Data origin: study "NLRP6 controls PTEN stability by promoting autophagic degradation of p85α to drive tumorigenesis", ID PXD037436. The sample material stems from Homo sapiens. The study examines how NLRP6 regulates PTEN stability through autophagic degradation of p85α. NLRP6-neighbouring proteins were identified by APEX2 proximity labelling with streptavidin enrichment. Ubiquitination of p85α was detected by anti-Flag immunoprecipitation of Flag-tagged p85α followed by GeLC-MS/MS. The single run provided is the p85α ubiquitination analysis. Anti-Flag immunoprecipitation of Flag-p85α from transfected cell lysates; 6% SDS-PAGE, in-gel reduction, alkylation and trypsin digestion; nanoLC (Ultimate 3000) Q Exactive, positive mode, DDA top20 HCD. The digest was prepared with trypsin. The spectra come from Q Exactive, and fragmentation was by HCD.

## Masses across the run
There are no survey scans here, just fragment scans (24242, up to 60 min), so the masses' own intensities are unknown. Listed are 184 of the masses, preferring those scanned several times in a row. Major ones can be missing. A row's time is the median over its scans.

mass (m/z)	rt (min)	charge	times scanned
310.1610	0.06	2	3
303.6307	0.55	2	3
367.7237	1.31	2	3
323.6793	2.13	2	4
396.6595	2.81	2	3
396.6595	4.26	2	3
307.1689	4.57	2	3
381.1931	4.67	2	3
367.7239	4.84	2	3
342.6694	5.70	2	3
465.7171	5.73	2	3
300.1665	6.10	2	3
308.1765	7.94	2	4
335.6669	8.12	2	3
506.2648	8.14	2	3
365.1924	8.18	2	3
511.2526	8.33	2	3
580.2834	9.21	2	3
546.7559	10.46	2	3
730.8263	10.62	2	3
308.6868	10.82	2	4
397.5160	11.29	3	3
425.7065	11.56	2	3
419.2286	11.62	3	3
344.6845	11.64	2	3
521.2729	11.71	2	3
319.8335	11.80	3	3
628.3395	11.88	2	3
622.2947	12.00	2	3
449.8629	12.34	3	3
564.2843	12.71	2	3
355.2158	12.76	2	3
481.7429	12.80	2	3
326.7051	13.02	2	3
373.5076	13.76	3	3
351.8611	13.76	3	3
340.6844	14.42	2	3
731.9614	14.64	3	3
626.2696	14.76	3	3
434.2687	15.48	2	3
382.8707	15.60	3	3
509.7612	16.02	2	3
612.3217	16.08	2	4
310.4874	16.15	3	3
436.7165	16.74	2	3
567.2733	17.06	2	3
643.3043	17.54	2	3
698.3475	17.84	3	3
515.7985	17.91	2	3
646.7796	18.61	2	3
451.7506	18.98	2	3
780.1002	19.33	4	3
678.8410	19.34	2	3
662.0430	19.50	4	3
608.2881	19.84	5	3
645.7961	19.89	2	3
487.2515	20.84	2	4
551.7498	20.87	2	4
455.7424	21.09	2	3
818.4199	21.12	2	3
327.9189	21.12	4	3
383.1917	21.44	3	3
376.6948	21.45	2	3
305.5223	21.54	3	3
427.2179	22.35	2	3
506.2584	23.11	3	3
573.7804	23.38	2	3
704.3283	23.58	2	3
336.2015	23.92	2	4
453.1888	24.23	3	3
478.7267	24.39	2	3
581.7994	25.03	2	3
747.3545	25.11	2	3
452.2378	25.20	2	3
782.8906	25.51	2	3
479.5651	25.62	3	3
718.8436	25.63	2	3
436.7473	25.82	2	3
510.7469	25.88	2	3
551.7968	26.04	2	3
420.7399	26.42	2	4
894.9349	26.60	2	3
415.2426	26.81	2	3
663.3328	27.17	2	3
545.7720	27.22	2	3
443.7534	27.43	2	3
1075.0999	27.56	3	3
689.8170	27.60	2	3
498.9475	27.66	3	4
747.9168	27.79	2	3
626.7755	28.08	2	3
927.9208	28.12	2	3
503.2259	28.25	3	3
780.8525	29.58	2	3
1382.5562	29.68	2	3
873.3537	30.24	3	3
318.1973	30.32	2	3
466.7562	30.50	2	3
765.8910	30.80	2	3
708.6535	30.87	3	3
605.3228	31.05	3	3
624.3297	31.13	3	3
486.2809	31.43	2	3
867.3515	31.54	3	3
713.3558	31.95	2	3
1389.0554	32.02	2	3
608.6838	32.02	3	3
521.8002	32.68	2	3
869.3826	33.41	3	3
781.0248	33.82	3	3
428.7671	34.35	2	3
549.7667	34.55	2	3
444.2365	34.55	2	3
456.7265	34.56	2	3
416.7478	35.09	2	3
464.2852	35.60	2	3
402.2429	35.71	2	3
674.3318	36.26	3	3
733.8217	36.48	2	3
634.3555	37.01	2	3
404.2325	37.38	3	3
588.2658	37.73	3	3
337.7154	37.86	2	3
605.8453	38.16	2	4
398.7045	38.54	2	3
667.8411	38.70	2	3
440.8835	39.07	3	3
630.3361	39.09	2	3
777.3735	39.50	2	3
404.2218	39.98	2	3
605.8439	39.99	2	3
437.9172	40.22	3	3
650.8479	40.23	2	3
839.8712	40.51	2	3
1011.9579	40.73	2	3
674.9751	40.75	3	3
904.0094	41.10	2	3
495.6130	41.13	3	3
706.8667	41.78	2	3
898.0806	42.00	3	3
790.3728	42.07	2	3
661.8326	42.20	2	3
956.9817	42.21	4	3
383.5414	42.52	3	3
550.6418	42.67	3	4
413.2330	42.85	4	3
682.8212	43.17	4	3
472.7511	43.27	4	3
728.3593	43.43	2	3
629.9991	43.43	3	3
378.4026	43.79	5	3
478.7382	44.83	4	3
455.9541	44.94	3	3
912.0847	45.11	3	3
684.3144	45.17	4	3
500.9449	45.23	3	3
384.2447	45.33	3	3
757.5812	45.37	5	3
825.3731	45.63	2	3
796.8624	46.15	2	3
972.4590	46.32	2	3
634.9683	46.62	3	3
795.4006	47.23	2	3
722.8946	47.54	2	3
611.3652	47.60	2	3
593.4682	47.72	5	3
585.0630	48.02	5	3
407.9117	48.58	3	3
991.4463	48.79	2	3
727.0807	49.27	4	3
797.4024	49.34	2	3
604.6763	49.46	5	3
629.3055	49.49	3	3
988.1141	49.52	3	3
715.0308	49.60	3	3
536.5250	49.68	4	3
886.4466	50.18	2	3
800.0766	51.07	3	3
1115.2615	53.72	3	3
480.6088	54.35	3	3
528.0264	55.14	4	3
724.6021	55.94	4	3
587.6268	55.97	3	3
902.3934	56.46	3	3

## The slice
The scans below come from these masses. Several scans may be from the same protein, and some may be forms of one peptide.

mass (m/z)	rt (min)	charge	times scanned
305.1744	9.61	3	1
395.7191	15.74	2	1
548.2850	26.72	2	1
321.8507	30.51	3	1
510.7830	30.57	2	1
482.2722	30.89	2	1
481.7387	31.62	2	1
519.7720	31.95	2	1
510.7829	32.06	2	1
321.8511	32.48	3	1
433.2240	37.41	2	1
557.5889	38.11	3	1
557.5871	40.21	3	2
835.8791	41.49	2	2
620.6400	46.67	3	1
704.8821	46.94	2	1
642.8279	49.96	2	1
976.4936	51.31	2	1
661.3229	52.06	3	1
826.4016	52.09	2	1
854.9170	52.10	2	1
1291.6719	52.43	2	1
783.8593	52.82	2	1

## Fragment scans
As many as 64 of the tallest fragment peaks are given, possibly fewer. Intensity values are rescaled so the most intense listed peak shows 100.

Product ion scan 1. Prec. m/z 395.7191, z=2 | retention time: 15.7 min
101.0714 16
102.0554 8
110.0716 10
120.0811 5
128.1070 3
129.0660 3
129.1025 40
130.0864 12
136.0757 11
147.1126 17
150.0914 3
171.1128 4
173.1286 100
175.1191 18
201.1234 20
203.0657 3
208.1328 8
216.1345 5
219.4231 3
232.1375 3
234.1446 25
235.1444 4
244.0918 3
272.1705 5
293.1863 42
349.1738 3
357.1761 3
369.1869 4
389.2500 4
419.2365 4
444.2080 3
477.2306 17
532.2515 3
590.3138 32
Best hit: TVLGADSK
Posterior probability: 98%
Fragment ions:
147.1126  y1
234.1446  y2
349.1738  y3
477.2306  y5
590.3138  y6
201.1234  b2
129.1025  y1-H2O
130.0864  y1-NH3
216.1345  y2-H2O
173.1286  a2
101.0714  GA-CO internal
129.0660  GA internal
171.1128  LG internal
203.0657  DS internal
244.0918  GAD internal
357.1761  LGAD internal

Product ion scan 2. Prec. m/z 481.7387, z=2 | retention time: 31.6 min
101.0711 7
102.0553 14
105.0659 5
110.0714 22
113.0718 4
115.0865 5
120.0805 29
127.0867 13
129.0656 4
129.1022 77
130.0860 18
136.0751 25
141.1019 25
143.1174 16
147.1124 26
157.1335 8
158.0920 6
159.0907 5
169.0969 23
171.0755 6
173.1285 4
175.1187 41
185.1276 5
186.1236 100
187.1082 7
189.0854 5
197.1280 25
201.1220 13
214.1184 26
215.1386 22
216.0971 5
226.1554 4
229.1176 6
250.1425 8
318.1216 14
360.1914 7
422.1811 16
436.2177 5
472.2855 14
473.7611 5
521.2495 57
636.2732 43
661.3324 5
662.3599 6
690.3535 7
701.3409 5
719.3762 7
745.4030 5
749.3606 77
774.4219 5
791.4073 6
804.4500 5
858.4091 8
Best hit: NVLDVSC[Carbamidomethyl]R
Posterior probability: 99%
Fragment ions:
175.1187  y1
422.1811  y3
521.2495  y4
636.2732  y5
749.3606  y6
214.1184  b2
158.0920  y1-NH3
318.1216  y2-NH3
186.1236  a2
169.0969  VS-H2O internal
187.1082  VS internal
201.1220  LD-CO internal
229.1176  LD internal

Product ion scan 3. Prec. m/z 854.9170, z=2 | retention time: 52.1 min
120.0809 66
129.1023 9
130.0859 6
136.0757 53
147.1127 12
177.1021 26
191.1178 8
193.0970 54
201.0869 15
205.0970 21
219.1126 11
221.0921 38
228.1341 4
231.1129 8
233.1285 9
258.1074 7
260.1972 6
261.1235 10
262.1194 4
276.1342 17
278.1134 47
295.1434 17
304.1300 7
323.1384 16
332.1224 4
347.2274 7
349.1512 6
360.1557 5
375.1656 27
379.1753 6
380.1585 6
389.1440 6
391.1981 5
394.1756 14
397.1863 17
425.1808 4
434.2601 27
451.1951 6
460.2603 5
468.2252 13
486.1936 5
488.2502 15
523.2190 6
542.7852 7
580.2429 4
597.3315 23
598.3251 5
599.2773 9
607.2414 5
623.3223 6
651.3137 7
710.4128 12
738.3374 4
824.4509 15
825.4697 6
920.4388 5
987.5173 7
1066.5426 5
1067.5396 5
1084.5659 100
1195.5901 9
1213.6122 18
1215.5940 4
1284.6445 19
Best hit: GYGFAEPYNLYSSLK
Posterior probability: 99%
Fragment ions:
147.1127  y1
260.1972  y2
347.2274  y3
434.2601  y4
597.3315  y5
710.4128  y6
824.4509  y7
987.5173  y8
1084.5659  y9
542.7852  y9^2+
1213.6122  y10
1284.6445  y11
221.0921  b2
278.1134  b3
425.1808  b4
129.1023  y1-H2O
130.0859  y1-NH3
1067.5396  y9-NH3
1195.5901  y10-H2O
193.0970  a2
397.1863  a4
177.1021  GF-CO internal
191.1178  FA-CO internal
201.0869  AE internal
205.0970  GF internal
219.1126  FA internal
228.1341  NL internal
233.1285  PY-CO internal
261.1235  PY internal
276.1342  GFA internal
375.1656  PYN internal
391.1981  YNL internal
488.2502  PYNL internal
651.3137  PYNLY internal
120.0809  imm F
136.0757  imm Y

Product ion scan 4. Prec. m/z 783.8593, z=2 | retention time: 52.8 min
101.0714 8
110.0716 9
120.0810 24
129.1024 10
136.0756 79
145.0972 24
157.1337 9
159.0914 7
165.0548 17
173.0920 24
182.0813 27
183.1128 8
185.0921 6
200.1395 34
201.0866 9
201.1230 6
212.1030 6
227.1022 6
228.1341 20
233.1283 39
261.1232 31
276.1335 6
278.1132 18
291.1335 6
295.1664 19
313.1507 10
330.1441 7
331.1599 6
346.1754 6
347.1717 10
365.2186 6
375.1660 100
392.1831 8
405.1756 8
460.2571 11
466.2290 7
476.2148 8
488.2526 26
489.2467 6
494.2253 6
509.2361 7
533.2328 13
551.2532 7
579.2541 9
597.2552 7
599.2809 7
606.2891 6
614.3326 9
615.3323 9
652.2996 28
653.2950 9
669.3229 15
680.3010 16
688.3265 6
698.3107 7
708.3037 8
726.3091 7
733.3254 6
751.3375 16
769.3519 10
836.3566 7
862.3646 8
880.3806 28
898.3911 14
Best hit: TATGYGFAEPYNLY
Posterior probability: 99%
Fragment ions:
182.0813  y1
295.1664  y2
669.3229  y5
173.0920  b2
331.1599  b4
494.2253  b5
551.2532  b6
698.3107  b7
769.3519  b8
898.3911  b9
392.1831  y3-NH3
652.2996  y5-NH3
313.1507  b4-H2O
476.2148  b5-H2O
533.2328  b6-H2O
680.3010  b7-H2O
751.3375  b8-H2O
880.3806  b9-H2O
145.0972  a2
466.2290  a5
200.1395  NL-CO internal
201.0866  AE internal
227.1022  EP internal
228.1341  NL internal
233.1283  PY-CO internal
261.1232  PY internal
276.1335  GFA internal
278.1132  YN internal
375.1660  PYN internal
405.1756  GFAE internal
488.2526  PYNL internal
120.0810  imm F
136.0756  imm Y

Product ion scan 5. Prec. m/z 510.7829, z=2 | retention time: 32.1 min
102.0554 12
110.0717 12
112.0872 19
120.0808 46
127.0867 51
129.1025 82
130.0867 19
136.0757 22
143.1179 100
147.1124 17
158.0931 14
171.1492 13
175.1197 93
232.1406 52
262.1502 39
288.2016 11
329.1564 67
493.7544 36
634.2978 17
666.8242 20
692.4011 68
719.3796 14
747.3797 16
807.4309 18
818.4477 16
Best hit: [Carbamidomethyl]-RDGTFLVR
Posterior probability: 85%
Fragment ions:
175.1197  y1
692.4011  y6
807.4309  y7
329.1564  b2
634.2978  b5
747.3797  b6
158.0931  y1-NH3
719.3796  a6
112.0872  imm R-NH3
120.0808  imm F

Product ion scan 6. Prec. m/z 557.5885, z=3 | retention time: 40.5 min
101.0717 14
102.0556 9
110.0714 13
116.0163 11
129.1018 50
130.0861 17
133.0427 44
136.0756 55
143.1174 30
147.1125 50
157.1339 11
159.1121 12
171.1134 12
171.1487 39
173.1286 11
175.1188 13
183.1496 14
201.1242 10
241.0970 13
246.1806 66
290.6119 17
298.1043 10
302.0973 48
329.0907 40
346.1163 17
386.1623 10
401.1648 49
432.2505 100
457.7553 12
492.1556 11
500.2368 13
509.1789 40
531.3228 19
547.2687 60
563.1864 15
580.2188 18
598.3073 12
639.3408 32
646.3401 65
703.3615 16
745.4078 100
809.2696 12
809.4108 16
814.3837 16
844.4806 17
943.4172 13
Best hit: QGC[Carbamidomethyl]YAC[Carbamidomethyl]SVVVDGEVK
Posterior probability: 99%
Fragment ions:
147.1125  y1
246.1806  y2
432.2505  y4
547.2687  y5
646.3401  y6
745.4078  y7
844.4806  y8
346.1163  b3
509.1789  b4
580.2188  b5
129.1018  y1-H2O
130.0861  y1-NH3
329.0907  b3-NH3
492.1556  b4-NH3
563.1864  b5-NH3
809.2696  b7-H2O
101.0717  a1
302.0973  DGE internal
401.1648  VDGE internal
102.0556  imm E
133.0427  imm C(cam)
136.0756  imm Y

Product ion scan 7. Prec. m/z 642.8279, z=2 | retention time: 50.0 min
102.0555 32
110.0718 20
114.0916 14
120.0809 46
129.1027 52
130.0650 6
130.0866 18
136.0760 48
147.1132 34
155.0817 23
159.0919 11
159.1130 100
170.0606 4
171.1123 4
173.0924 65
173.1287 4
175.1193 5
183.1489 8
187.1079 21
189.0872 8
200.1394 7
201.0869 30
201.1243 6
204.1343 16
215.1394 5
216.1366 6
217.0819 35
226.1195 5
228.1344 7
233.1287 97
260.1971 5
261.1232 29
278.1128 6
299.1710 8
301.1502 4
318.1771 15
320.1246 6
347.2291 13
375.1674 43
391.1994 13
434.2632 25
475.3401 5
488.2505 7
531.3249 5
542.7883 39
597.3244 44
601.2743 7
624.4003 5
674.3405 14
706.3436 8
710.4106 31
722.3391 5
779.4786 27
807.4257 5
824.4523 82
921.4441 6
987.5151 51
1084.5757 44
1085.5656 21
Relative to scan 3, this peptide measures about 424.18 Da lighter. Recurring here: scan 3's y3, y4, y5, y6, y7, y8, y9 and y9^2+.
Best hit: AEPYNLYSSLK
Posterior probability: 99%
Fragment ions:
147.1132  y1
260.1971  y2
347.2291  y3
434.2632  y4
597.3244  y5
710.4106  y6
824.4523  y7
987.5151  y8
1084.5757  y9
542.7883  y9^2+
201.0869  b2
129.1027  y1-H2O
130.0866  y1-NH3
807.4257  y7-NH3
173.0924  a2
173.1287  SL-CO internal
200.1394  NL-CO internal
201.1243  SL internal
228.1344  NL internal
233.1287  PY-CO internal
261.1232  PY internal
278.1128  YN internal
375.1674  PYN internal
391.1994  YNL internal
488.2505  PYNL internal
102.0555  imm E
136.0760  imm Y

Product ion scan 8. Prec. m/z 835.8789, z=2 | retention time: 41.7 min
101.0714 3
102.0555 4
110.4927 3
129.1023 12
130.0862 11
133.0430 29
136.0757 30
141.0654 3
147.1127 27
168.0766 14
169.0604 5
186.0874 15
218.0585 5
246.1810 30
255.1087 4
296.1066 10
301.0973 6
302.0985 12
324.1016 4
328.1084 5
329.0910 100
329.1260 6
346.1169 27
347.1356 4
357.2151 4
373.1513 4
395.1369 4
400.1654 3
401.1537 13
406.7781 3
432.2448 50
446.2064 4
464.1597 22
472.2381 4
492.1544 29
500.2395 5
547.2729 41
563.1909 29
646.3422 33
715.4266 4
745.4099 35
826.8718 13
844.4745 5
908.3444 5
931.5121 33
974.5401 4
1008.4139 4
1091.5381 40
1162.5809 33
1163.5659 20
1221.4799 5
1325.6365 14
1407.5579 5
Same neutral mass as scan 6, at another charge. The peaks in common include that scan's b3, y1, y2, y4, y5, y6, y7 and y8.
Best hit: QGC[Carbamidomethyl]YAC[Carbamidomethyl]SVVVDGEVK
Posterior probability: 99%
Fragment ions:
147.1127  y1
246.1810  y2
432.2448  y4
547.2729  y5
646.3422  y6
745.4099  y7
844.4745  y8
931.5121  y9
1091.5381  y10
1162.5809  y11
1325.6365  y12
186.0874  b2
346.1169  b3
129.1023  y1-H2O
130.0862  y1-NH3
357.2151  y3-H2O
168.0766  b2-H2O
169.0604  b2-NH3
328.1084  b3-H2O
329.0910  b3-NH3
492.1544  b4-NH3
563.1909  b5-NH3
908.3444  b8-H2O
1407.5579  b13-H2O
101.0714  a1
826.8718  prec-H2O^2+
218.0585  GC[Carbamidomethyl] internal
296.1066  C[Carbamidomethyl]Y-CO internal
302.0985  DGE internal
324.1016  C[Carbamidomethyl]Y internal
329.1260  C[Carbamidomethyl]SV-H2O internal
347.1356  C[Carbamidomethyl]SV internal
395.1369  C[Carbamidomethyl]YA internal
446.2064  C[Carbamidomethyl]SVV internal
102.0555  imm E
133.0430  imm C(cam)
136.0757  imm Y

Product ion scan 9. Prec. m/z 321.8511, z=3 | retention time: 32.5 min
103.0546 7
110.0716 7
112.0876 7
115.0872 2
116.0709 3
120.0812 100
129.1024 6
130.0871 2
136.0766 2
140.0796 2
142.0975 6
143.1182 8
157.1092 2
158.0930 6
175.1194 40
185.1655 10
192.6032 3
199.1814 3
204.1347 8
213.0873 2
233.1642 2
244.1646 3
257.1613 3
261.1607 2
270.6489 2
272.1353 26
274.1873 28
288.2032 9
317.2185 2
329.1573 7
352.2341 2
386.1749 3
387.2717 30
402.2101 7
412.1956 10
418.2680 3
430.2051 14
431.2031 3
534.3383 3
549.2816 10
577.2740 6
Relative to scan 5, this peptide measures about 57.02 Da lighter. Recurring here: scan 5's y1. Shifted by that mass: that scan's b2 to 272.1353, b5 to 577.2740.
Best hit: RDGTFLVR
Posterior probability: 99%
Fragment ions:
175.1194  y1
274.1873  y2
387.2717  y3
534.3383  y4
272.1353  b2
329.1573  b3
430.2051  b4
577.2740  b5
157.1092  y1-H2O
158.0930  y1-NH3
257.1613  y2-NH3
412.1956  b4-H2O
402.2101  a4
549.2816  a5
233.1642  FL-CO internal
261.1607  FL internal
112.0876  imm R-NH3
120.0812  imm F

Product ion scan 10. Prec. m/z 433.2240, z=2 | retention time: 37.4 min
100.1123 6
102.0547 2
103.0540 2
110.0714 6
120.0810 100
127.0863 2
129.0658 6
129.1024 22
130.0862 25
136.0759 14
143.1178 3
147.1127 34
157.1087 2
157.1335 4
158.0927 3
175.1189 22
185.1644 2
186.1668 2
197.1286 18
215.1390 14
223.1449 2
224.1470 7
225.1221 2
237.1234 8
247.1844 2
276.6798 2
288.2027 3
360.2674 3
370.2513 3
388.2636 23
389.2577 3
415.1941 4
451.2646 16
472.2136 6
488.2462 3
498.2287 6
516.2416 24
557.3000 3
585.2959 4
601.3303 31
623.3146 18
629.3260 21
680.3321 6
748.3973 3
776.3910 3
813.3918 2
Best hit: REETIFA
Posterior probability: 85%
Fragment ions:
237.1234  y2
415.1941  b3
516.2416  b4
629.3260  b5
776.3910  b6
498.2287  b4-H2O
488.2462  a4
601.3303  a5
748.3973  a6
102.0547  imm E
120.0810  imm F

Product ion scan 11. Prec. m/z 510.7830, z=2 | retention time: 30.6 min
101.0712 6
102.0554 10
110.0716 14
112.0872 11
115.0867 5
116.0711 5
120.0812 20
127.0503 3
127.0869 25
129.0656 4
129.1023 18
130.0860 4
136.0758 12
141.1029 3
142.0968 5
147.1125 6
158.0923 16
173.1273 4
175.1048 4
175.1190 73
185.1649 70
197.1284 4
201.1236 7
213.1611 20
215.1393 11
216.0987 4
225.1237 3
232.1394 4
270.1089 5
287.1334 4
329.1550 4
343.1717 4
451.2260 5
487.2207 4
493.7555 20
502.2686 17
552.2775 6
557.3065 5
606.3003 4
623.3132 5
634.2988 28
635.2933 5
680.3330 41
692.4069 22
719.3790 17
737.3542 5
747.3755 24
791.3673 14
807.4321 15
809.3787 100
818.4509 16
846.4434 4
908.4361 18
Same precursor as scan 5. Recurring here: scan 5's b2, b6, y1, y6 and y7.
Best hit: [Carbamidomethyl]-RDGTFLVR
Posterior probability: 70%
Fragment ions:
175.1190  y1
692.4069  y6
807.4321  y7
329.1550  b2
487.2207  b4
747.3755  b6
846.4434  b7
158.0923  y1-NH3
719.3790  a6
818.4509  a7
502.2686  prec-NH3^2+
112.0872  imm R-NH3
120.0812  imm F

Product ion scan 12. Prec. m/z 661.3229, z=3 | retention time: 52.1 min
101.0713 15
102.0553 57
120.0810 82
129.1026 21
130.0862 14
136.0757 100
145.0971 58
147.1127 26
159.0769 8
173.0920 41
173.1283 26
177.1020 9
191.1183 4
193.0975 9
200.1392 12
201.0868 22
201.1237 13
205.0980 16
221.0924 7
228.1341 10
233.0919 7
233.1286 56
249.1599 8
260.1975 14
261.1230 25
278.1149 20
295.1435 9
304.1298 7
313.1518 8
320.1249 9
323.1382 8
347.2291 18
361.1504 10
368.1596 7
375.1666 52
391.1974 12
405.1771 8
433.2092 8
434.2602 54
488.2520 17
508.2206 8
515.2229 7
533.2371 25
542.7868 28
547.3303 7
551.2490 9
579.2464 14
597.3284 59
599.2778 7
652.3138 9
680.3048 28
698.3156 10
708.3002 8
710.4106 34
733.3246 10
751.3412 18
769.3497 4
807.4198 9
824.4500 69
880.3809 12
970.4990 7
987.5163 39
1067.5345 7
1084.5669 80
Compared with scan 3, the neutral mass is about 273.13 Da heavier. The peaks in common include that scan's y3, y4, y5, y6, y7, y8, y9 and y9^2+. Shifted by that mass: that scan's b3 to 551.2490 (b6 here), b4 to 698.3156 (b7 here).
Best hit: TATGYGFAEPYNLYSSLK
Posterior probability: 99%
Fragment ions:
147.1127  y1
260.1975  y2
347.2291  y3
434.2602  y4
597.3284  y5
710.4106  y6
824.4500  y7
987.5163  y8
1084.5669  y9
542.7868  y9^2+
173.0920  b2
551.2490  b6
698.3156  b7
769.3497  b8
129.1026  y1-H2O
130.0862  y1-NH3
807.4198  y7-NH3
970.4990  y8-NH3
1067.5345  y9-NH3
313.1518  b4-H2O
533.2371  b6-H2O
680.3048  b7-H2O
751.3412  b8-H2O
880.3809  b9-H2O
145.0971  a2
159.0769  TG internal
173.1283  SL-CO internal
177.1020  GF-CO internal
193.0975  GY-CO internal
200.1392  NL-CO internal
201.0868  AE internal
201.1237  SL internal
205.0980  GF internal
221.0924  GY internal
228.1341  NL internal
233.1286  PY-CO internal
261.1230  PY internal
278.1149  YN internal
368.1596  YGF internal
375.1666  PYN internal
391.1974  YNL internal
405.1771  GFAE internal
488.2520  PYNL internal
102.0553  imm E
120.0810  imm F
136.0757  imm Y

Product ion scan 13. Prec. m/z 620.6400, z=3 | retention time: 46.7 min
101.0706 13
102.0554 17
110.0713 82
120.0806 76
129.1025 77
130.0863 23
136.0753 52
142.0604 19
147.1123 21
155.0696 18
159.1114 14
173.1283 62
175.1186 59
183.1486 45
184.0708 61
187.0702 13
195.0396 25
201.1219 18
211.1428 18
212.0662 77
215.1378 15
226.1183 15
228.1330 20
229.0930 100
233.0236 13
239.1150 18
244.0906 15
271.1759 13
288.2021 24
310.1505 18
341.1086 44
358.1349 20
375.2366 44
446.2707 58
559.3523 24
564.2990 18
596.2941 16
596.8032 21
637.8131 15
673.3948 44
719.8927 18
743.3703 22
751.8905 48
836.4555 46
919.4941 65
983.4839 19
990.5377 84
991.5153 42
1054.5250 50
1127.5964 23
Best hit: NNEPLTHAM[Oxidation]YNLASLR
Posterior probability: 99%
Fragment ions:
175.1186  y1
288.2021  y2
375.2366  y3
446.2707  y4
559.3523  y5
673.3948  y6
836.4555  y7
983.4839  y8
1054.5250  y9
596.2941  y10^2+
751.8905  y13^2+
229.0930  b2
358.1349  b3
271.1759  y2-NH3
919.4941  y8-CH4SO
990.5377  y9-CH4SO
1127.5964  y10-CH4SO
564.2990  y10-CH4SO^2+
637.8131  y11-H2O^2+
719.8927  y13-CH4SO^2+
743.3703  y13-NH3^2+
212.0662  b2-NH3
341.1086  b3-NH3
173.1283  SL-CO internal
183.1486  PL-CO internal
201.1219  SL internal
211.1428  PL internal
215.1378  LT internal
228.1330  NL internal
239.1150  TH internal
244.0906  NE internal
310.1505  THA internal
102.0554  imm E
110.0713  imm H
136.0753  imm Y

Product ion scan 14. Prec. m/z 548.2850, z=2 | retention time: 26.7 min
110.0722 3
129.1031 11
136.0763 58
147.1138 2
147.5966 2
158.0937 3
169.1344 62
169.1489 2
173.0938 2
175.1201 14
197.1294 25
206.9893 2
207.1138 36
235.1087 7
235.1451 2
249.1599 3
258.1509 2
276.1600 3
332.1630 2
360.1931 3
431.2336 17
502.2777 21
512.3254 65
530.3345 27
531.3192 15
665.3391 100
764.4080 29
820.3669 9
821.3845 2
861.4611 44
Best hit: AYPVYAQQR
Posterior probability: 99%
Fragment ions:
175.1201  y1
502.2777  y4
764.4080  y6
861.4611  y7
235.1087  b2
332.1630  b3
431.2336  b4
665.3391  b6
158.0937  y1-NH3
207.1138  a2
169.1344  PV-CO internal
197.1294  PV internal
360.1931  YPV internal
136.0763  imm Y

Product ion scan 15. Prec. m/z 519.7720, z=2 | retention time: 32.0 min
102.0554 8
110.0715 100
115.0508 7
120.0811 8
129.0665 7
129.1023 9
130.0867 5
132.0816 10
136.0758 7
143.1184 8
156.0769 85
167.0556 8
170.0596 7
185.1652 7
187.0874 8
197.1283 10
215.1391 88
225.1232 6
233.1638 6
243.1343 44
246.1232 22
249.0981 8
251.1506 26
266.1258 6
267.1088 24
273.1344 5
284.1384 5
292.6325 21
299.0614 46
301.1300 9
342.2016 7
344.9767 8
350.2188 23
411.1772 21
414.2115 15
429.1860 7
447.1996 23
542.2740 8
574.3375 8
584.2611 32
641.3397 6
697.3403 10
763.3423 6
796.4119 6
Best hit: ELVLHYQH
Posterior probability: 99%
Fragment ions:
156.0769  y1
284.1384  y2
447.1996  y3
584.2611  y4
292.6325  y4^2+
697.3403  y5
796.4119  y6
243.1343  b2
342.2016  b3
266.1258  y2-H2O
267.1088  y2-NH3
429.1860  y3-H2O
225.1232  b2-H2O
574.3375  b5-H2O
102.0554  a1
215.1391  a2
251.1506  LH internal
273.1344  HY-CO internal
301.1300  HY internal
350.2188  VLH internal
414.2115  LHY internal
542.2740  LHYQ internal
110.0715  imm H
136.0758  imm Y

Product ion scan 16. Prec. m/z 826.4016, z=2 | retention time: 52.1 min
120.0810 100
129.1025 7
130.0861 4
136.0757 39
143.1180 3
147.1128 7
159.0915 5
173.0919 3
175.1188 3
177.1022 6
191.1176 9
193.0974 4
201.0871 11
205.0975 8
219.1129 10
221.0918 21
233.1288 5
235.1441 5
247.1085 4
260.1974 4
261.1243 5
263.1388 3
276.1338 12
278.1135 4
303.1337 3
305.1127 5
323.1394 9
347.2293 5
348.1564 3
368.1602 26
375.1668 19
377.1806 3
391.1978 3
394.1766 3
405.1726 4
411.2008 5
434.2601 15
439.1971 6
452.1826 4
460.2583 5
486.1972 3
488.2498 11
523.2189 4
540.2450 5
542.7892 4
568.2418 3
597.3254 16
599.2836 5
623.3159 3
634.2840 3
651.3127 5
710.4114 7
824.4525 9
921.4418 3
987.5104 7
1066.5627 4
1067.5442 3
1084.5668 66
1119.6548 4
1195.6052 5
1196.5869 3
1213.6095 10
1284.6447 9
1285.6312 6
Against scan 3, the neutral mass is about 57.03 Da lighter. Shared peaks include scan 3's y5, y6, y7, y8, y9, y9^2+, y10 and y11. Shifted by that mass: that scan's b4 to 368.1602 (b3 here).
Best hit: YGFAEPYNLYSSLK
Posterior probability: 99%
Fragment ions:
147.1128  y1
260.1974  y2
347.2293  y3
434.2601  y4
597.3254  y5
710.4114  y6
824.4525  y7
987.5104  y8
1084.5668  y9
542.7892  y9^2+
1213.6095  y10
1284.6447  y11
221.0918  b2
368.1602  b3
439.1971  b4
568.2418  b5
129.1025  y1-H2O
130.0861  y1-NH3
1066.5627  y9-H2O
1067.5442  y9-NH3
1195.6052  y10-H2O
1196.5869  y10-NH3
193.0974  a2
411.2008  a4
540.2450  a5
173.0919  AE-CO internal
177.1022  GF-CO internal
191.1176  FA-CO internal
201.0871  AE internal
205.0975  GF internal
219.1129  FA internal
233.1288  PY-CO internal
261.1243  PY internal
276.1338  GFA internal
278.1135  YN internal
348.1564  FAE internal
375.1668  PYN internal
391.1978  YNL internal
488.2498  PYNL internal
651.3127  PYNLY internal
120.0810  imm F
136.0757  imm Y

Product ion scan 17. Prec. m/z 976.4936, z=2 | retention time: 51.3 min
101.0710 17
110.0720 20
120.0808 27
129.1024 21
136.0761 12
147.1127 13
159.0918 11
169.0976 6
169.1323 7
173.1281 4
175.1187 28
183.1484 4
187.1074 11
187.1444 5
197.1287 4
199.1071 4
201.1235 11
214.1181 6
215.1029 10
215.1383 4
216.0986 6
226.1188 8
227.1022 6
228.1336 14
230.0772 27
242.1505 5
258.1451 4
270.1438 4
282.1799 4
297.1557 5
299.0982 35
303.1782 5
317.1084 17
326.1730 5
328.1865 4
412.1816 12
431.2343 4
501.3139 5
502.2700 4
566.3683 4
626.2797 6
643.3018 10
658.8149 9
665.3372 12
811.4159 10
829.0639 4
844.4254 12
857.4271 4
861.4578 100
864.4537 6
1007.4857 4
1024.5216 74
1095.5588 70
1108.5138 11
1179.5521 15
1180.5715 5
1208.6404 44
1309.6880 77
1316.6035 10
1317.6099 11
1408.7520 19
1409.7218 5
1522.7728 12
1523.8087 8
Relative to scan 14, the neutral mass is about 856.42 Da heavier. Shared peaks include that scan's y1, y4 and y7.
Best hit: NDSLNVTLAYPVYAQQR
Posterior probability: 99%
Fragment ions:
175.1187  y1
303.1782  y2
431.2343  y3
502.2700  y4
665.3372  y5
861.4578  y7
1024.5216  y8
1095.5588  y9
1208.6404  y10
1309.6880  y11
1408.7520  y12
230.0772  b2
317.1084  b3
643.3018  b6
857.4271  b8
844.4254  y7-NH3
1007.4857  y8-NH3
299.0982  b3-H2O
412.1816  b4-H2O
626.2797  b6-NH3
169.1323  PV-CO internal
173.1281  SL-CO internal
187.1444  TL-CO internal
197.1287  PV internal
201.1235  SL internal
214.1181  NV internal
215.1383  TL internal
228.1336  LN internal
101.0710  imm Q
136.0761  imm Y

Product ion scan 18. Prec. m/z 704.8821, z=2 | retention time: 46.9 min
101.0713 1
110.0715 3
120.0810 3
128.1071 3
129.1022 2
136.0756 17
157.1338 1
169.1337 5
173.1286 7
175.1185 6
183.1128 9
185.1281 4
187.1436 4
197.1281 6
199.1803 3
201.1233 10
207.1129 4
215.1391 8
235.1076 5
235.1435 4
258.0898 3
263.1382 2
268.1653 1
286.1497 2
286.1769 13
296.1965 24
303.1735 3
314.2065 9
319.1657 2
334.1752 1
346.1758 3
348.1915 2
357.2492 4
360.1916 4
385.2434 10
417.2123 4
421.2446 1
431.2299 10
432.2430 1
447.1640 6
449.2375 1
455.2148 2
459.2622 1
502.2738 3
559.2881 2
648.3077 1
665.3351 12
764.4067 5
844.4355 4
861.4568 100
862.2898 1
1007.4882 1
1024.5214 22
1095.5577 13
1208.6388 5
Against scan 14, this peptide measures about 313.19 Da heavier. The peaks in common include that scan's y1, y4, y6 and y7.
Best hit: VTLAYPVYAQQR
Posterior probability: 99%
Fragment ions:
175.1185  y1
303.1735  y2
431.2299  y3
502.2738  y4
665.3351  y5
764.4067  y6
861.4568  y7
1024.5214  y8
1095.5577  y9
1208.6388  y10
201.1233  b2
314.2065  b3
385.2434  b4
286.1497  y2-NH3
648.3077  y5-NH3
844.4355  y7-NH3
1007.4882  y8-NH3
183.1128  b2-H2O
296.1965  b3-H2O
173.1286  a2
357.2492  a4
157.1338  LA-CO internal
169.1337  PV-CO internal
185.1281  LA internal
187.1436  TL-CO internal
197.1281  PV internal
207.1129  AY-CO internal
215.1391  TL internal
235.1076  AY internal
235.1435  VY-CO internal
263.1382  VY internal
268.1653  TLA-H2O internal
286.1769  TLA internal
334.1752  VYA internal
348.1915  LAY internal
360.1916  YPV internal
449.2375  TLAY internal
559.2881  PVYAQ internal
101.0713  imm Q
136.0756  imm Y

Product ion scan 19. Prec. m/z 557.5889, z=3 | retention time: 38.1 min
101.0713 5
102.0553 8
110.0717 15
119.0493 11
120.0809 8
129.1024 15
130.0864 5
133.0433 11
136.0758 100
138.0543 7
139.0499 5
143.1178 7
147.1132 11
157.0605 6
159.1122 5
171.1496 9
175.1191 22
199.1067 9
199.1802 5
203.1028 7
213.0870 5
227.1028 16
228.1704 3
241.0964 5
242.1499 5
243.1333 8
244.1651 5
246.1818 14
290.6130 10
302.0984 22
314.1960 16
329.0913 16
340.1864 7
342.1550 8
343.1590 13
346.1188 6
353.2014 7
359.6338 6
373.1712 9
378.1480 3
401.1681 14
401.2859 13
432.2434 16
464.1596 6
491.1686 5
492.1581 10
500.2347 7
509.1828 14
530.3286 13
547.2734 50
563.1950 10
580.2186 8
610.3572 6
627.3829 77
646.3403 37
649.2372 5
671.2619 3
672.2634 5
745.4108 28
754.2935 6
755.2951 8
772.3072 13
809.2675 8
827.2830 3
Same precursor as scan 6, but 2 min earlier. Recurring here: that scan's b4, b5, y1, y2, y4, y5, y6 and y7.
Best hit: QGC[Carbamidomethyl]YAC[Carbamidomethyl]SVVVDGEVK
Posterior probability: 99%
Fragment ions:
147.1132  y1
246.1818  y2
432.2434  y4
547.2734  y5
646.3403  y6
745.4108  y7
346.1188  b3
509.1828  b4
580.2186  b5
827.2830  b7
129.1024  y1-H2O
130.0864  y1-NH3
228.1704  y2-H2O
329.0913  b3-NH3
491.1686  b4-H2O
492.1581  b4-NH3
563.1950  b5-NH3
809.2675  b7-H2O
101.0713  a1
302.0984  DGE internal
401.1681  VDGE internal
102.0553  imm E
133.0433  imm C(cam)
136.0758  imm Y

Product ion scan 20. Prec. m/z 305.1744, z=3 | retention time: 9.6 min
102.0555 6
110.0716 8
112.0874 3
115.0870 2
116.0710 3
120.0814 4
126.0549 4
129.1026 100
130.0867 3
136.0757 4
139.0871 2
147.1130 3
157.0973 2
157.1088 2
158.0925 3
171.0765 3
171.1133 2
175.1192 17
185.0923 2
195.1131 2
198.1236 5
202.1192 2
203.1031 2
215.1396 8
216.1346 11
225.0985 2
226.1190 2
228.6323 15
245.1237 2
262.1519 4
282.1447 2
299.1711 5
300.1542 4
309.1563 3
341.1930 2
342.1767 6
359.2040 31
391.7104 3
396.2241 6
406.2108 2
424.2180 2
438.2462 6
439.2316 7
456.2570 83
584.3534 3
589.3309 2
Best hit: LESKPPSR
Posterior probability: 99%
Fragment ions:
175.1192  y1
262.1519  y2
359.2040  y3
456.2570  y4
228.6323  y4^2+
584.3534  y5
157.1088  y1-H2O
158.0925  y1-NH3
245.1237  y2-NH3
341.1930  y3-H2O
342.1767  y3-NH3
438.2462  y4-H2O
439.2316  y4-NH3
391.7104  y7-H2O^2+
215.1396  a2
299.1711  prec-H2O^3+
157.0973  PS-CO internal
185.0923  PS internal
195.1131  PP internal
198.1236  SK-H2O internal
216.1346  SK internal
282.1447  PPS internal
102.0555  imm E
112.0874  imm R-NH3

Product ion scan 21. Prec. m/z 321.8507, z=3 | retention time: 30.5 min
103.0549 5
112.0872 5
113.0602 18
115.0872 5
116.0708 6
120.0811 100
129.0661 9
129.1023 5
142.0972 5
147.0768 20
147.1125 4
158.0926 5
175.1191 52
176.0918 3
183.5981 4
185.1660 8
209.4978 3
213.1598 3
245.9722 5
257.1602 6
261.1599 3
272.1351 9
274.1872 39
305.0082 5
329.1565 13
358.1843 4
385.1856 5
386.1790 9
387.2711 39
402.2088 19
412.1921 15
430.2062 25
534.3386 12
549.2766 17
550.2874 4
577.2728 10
Same precursor as scan 9, but 2 min earlier. Shared peaks include scan 9's b2, b3, b4, b5, y1, y2, y3 and y4.
Best hit: RDGTFLVR
Posterior probability: 99%
Fragment ions:
175.1191  y1
274.1872  y2
387.2711  y3
534.3386  y4
272.1351  b2
329.1565  b3
430.2062  b4
577.2728  b5
158.0926  y1-NH3
257.1602  y2-NH3
412.1921  b4-H2O
402.2088  a4
549.2766  a5
185.1660  LV-CO internal
213.1598  LV internal
261.1599  FL internal
112.0872  imm R-NH3
120.0811  imm F

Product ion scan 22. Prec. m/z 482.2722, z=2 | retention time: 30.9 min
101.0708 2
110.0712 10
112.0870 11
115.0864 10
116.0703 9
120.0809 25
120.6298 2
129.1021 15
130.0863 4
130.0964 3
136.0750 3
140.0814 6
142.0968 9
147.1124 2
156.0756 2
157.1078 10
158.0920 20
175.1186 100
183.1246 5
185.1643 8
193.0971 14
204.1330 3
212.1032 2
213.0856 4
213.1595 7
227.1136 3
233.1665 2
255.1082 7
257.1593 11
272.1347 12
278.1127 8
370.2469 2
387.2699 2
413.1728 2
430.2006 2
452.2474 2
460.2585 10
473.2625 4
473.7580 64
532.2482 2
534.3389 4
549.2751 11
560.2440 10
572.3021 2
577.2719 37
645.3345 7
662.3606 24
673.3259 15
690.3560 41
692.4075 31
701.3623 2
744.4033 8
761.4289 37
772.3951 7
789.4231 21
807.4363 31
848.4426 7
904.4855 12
The same neutral mass as scan 21, at another charge and at about the same time. Shared peaks include that scan's b2, b4, b5, y1, y3 and y4.
Best hit: RDGTFLVR
Posterior probability: 99%
Fragment ions:
175.1186  y1
387.2699  y3
534.3389  y4
692.4075  y6
807.4363  y7
272.1347  b2
430.2006  b4
577.2719  b5
690.3560  b6
789.4231  b7
157.1078  y1-H2O
158.0920  y1-NH3
257.1593  y2-NH3
370.2469  y3-NH3
255.1082  b2-NH3
413.1728  b4-NH3
560.2440  b5-NH3
673.3259  b6-NH3
772.3951  b7-NH3
549.2751  a5
662.3606  a6
761.4289  a7
473.2625  prec-H2O^2+
473.7580  prec-NH3^2+
185.1643  LV-CO internal
213.1595  LV internal
112.0870  imm R-NH3
120.0809  imm F

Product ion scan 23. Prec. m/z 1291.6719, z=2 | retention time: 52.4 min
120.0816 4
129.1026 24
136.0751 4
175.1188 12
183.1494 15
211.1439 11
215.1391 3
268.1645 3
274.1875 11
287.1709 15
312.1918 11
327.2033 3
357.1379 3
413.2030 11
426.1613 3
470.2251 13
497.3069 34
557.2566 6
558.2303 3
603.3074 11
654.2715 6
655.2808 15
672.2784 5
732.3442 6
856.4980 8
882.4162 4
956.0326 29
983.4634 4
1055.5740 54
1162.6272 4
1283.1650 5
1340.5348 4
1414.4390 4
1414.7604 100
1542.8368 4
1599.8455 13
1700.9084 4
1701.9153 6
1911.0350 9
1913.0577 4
Best hit: DSGPLSDPITGKPYVPLLEAEEVR
Posterior probability: 99%
Fragment ions:
175.1188  y1
274.1875  y2
603.3074  y5
732.3442  y6
1055.5740  y9
1414.7604  y12
1542.8368  y13
1599.8455  y14
1700.9084  y15
1911.0350  y17
956.0326  y17^2+
357.1379  b4
470.2251  b5
557.2566  b6
672.2784  b7
882.4162  b9
983.4634  b10
654.2715  b7-H2O
1283.1650  prec-NH3^2+
183.1494  PL-CO internal
211.1439  PL internal
215.1391  IT internal
268.1645  GPL internal
287.1709  TGK internal
312.1918  PIT internal
413.2030  PLSD internal
497.3069  PITGK internal
136.0751  imm Y
1701.9153  y15 M+1

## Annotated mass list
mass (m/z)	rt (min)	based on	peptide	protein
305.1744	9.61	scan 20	LESKPPSR	DHX30
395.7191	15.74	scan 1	TVLGADSK	HJURP
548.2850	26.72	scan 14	AYPVYAQQR	PIK3R1
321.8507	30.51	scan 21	RDGTFLVR	PIK3R1
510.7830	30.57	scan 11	[Carbamidomethyl]-RDGTFLVR (uncertain)	PIK3R1, if the peptide is right
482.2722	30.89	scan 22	RDGTFLVR	PIK3R1
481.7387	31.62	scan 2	NVLDVSC[Carbamidomethyl]R	HJURP
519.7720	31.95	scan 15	ELVLHYQH	PIK3R1 (or a close relative)
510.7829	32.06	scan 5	[Carbamidomethyl]-RDGTFLVR	PIK3R1
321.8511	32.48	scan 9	RDGTFLVR	PIK3R1
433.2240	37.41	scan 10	REETIFA	DDX23
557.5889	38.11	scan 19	QGC[Carbamidomethyl]YAC[Carbamidomethyl]SVVVDGEVK	PIK3R1
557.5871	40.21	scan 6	QGC[Carbamidomethyl]YAC[Carbamidomethyl]SVVVDGEVK	PIK3R1
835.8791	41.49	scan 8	QGC[Carbamidomethyl]YAC[Carbamidomethyl]SVVVDGEVK	PIK3R1
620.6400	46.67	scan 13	NNEPLTHAM[Oxidation]YNLASLR	DHX30
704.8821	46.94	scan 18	VTLAYPVYAQQR	PIK3R1
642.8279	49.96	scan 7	AEPYNLYSSLK	PIK3R1 (or a close relative)
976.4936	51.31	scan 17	NDSLNVTLAYPVYAQQR	PIK3R1
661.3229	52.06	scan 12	TATGYGFAEPYNLYSSLK	PIK3R1
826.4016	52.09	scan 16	YGFAEPYNLYSSLK	PIK3R1 (or a close relative)
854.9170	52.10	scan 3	GYGFAEPYNLYSSLK	PIK3R1 (or a close relative)
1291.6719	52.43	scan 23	DSGPLSDPITGKPYVPLLEAEEVR	DHX30
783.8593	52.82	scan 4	TATGYGFAEPYNLY	PIK3R1

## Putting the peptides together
- Scans 1 and 2: 2 peptides of Holliday junction recognition protein (HJURP, Q8NCD3). These scans cover residues 108-115 and 342-349 of its 748 residues.
- Scans 3, 4, 5, 6, 7, 8, 9, 12, 14, 15, 16, 17, 18, 19, 21 and 22: 11 peptides of Phosphatidylinositol 3-kinase regulatory subunit alpha (PIK3R1, P27986). These scans cover residues 642-649, 654-668, 675-700 and 707-723 of its 724 residues. 4 of the peptides could also come from a close relative. Scan 11 may belong here too.
- Scans 13, 20 and 23: 3 peptides of ATP-dependent RNA helicase DHX30 (DHX30, Q7L2E3). These scans cover residues 321-336, 389-412 and 521-528 of its 1194 residues.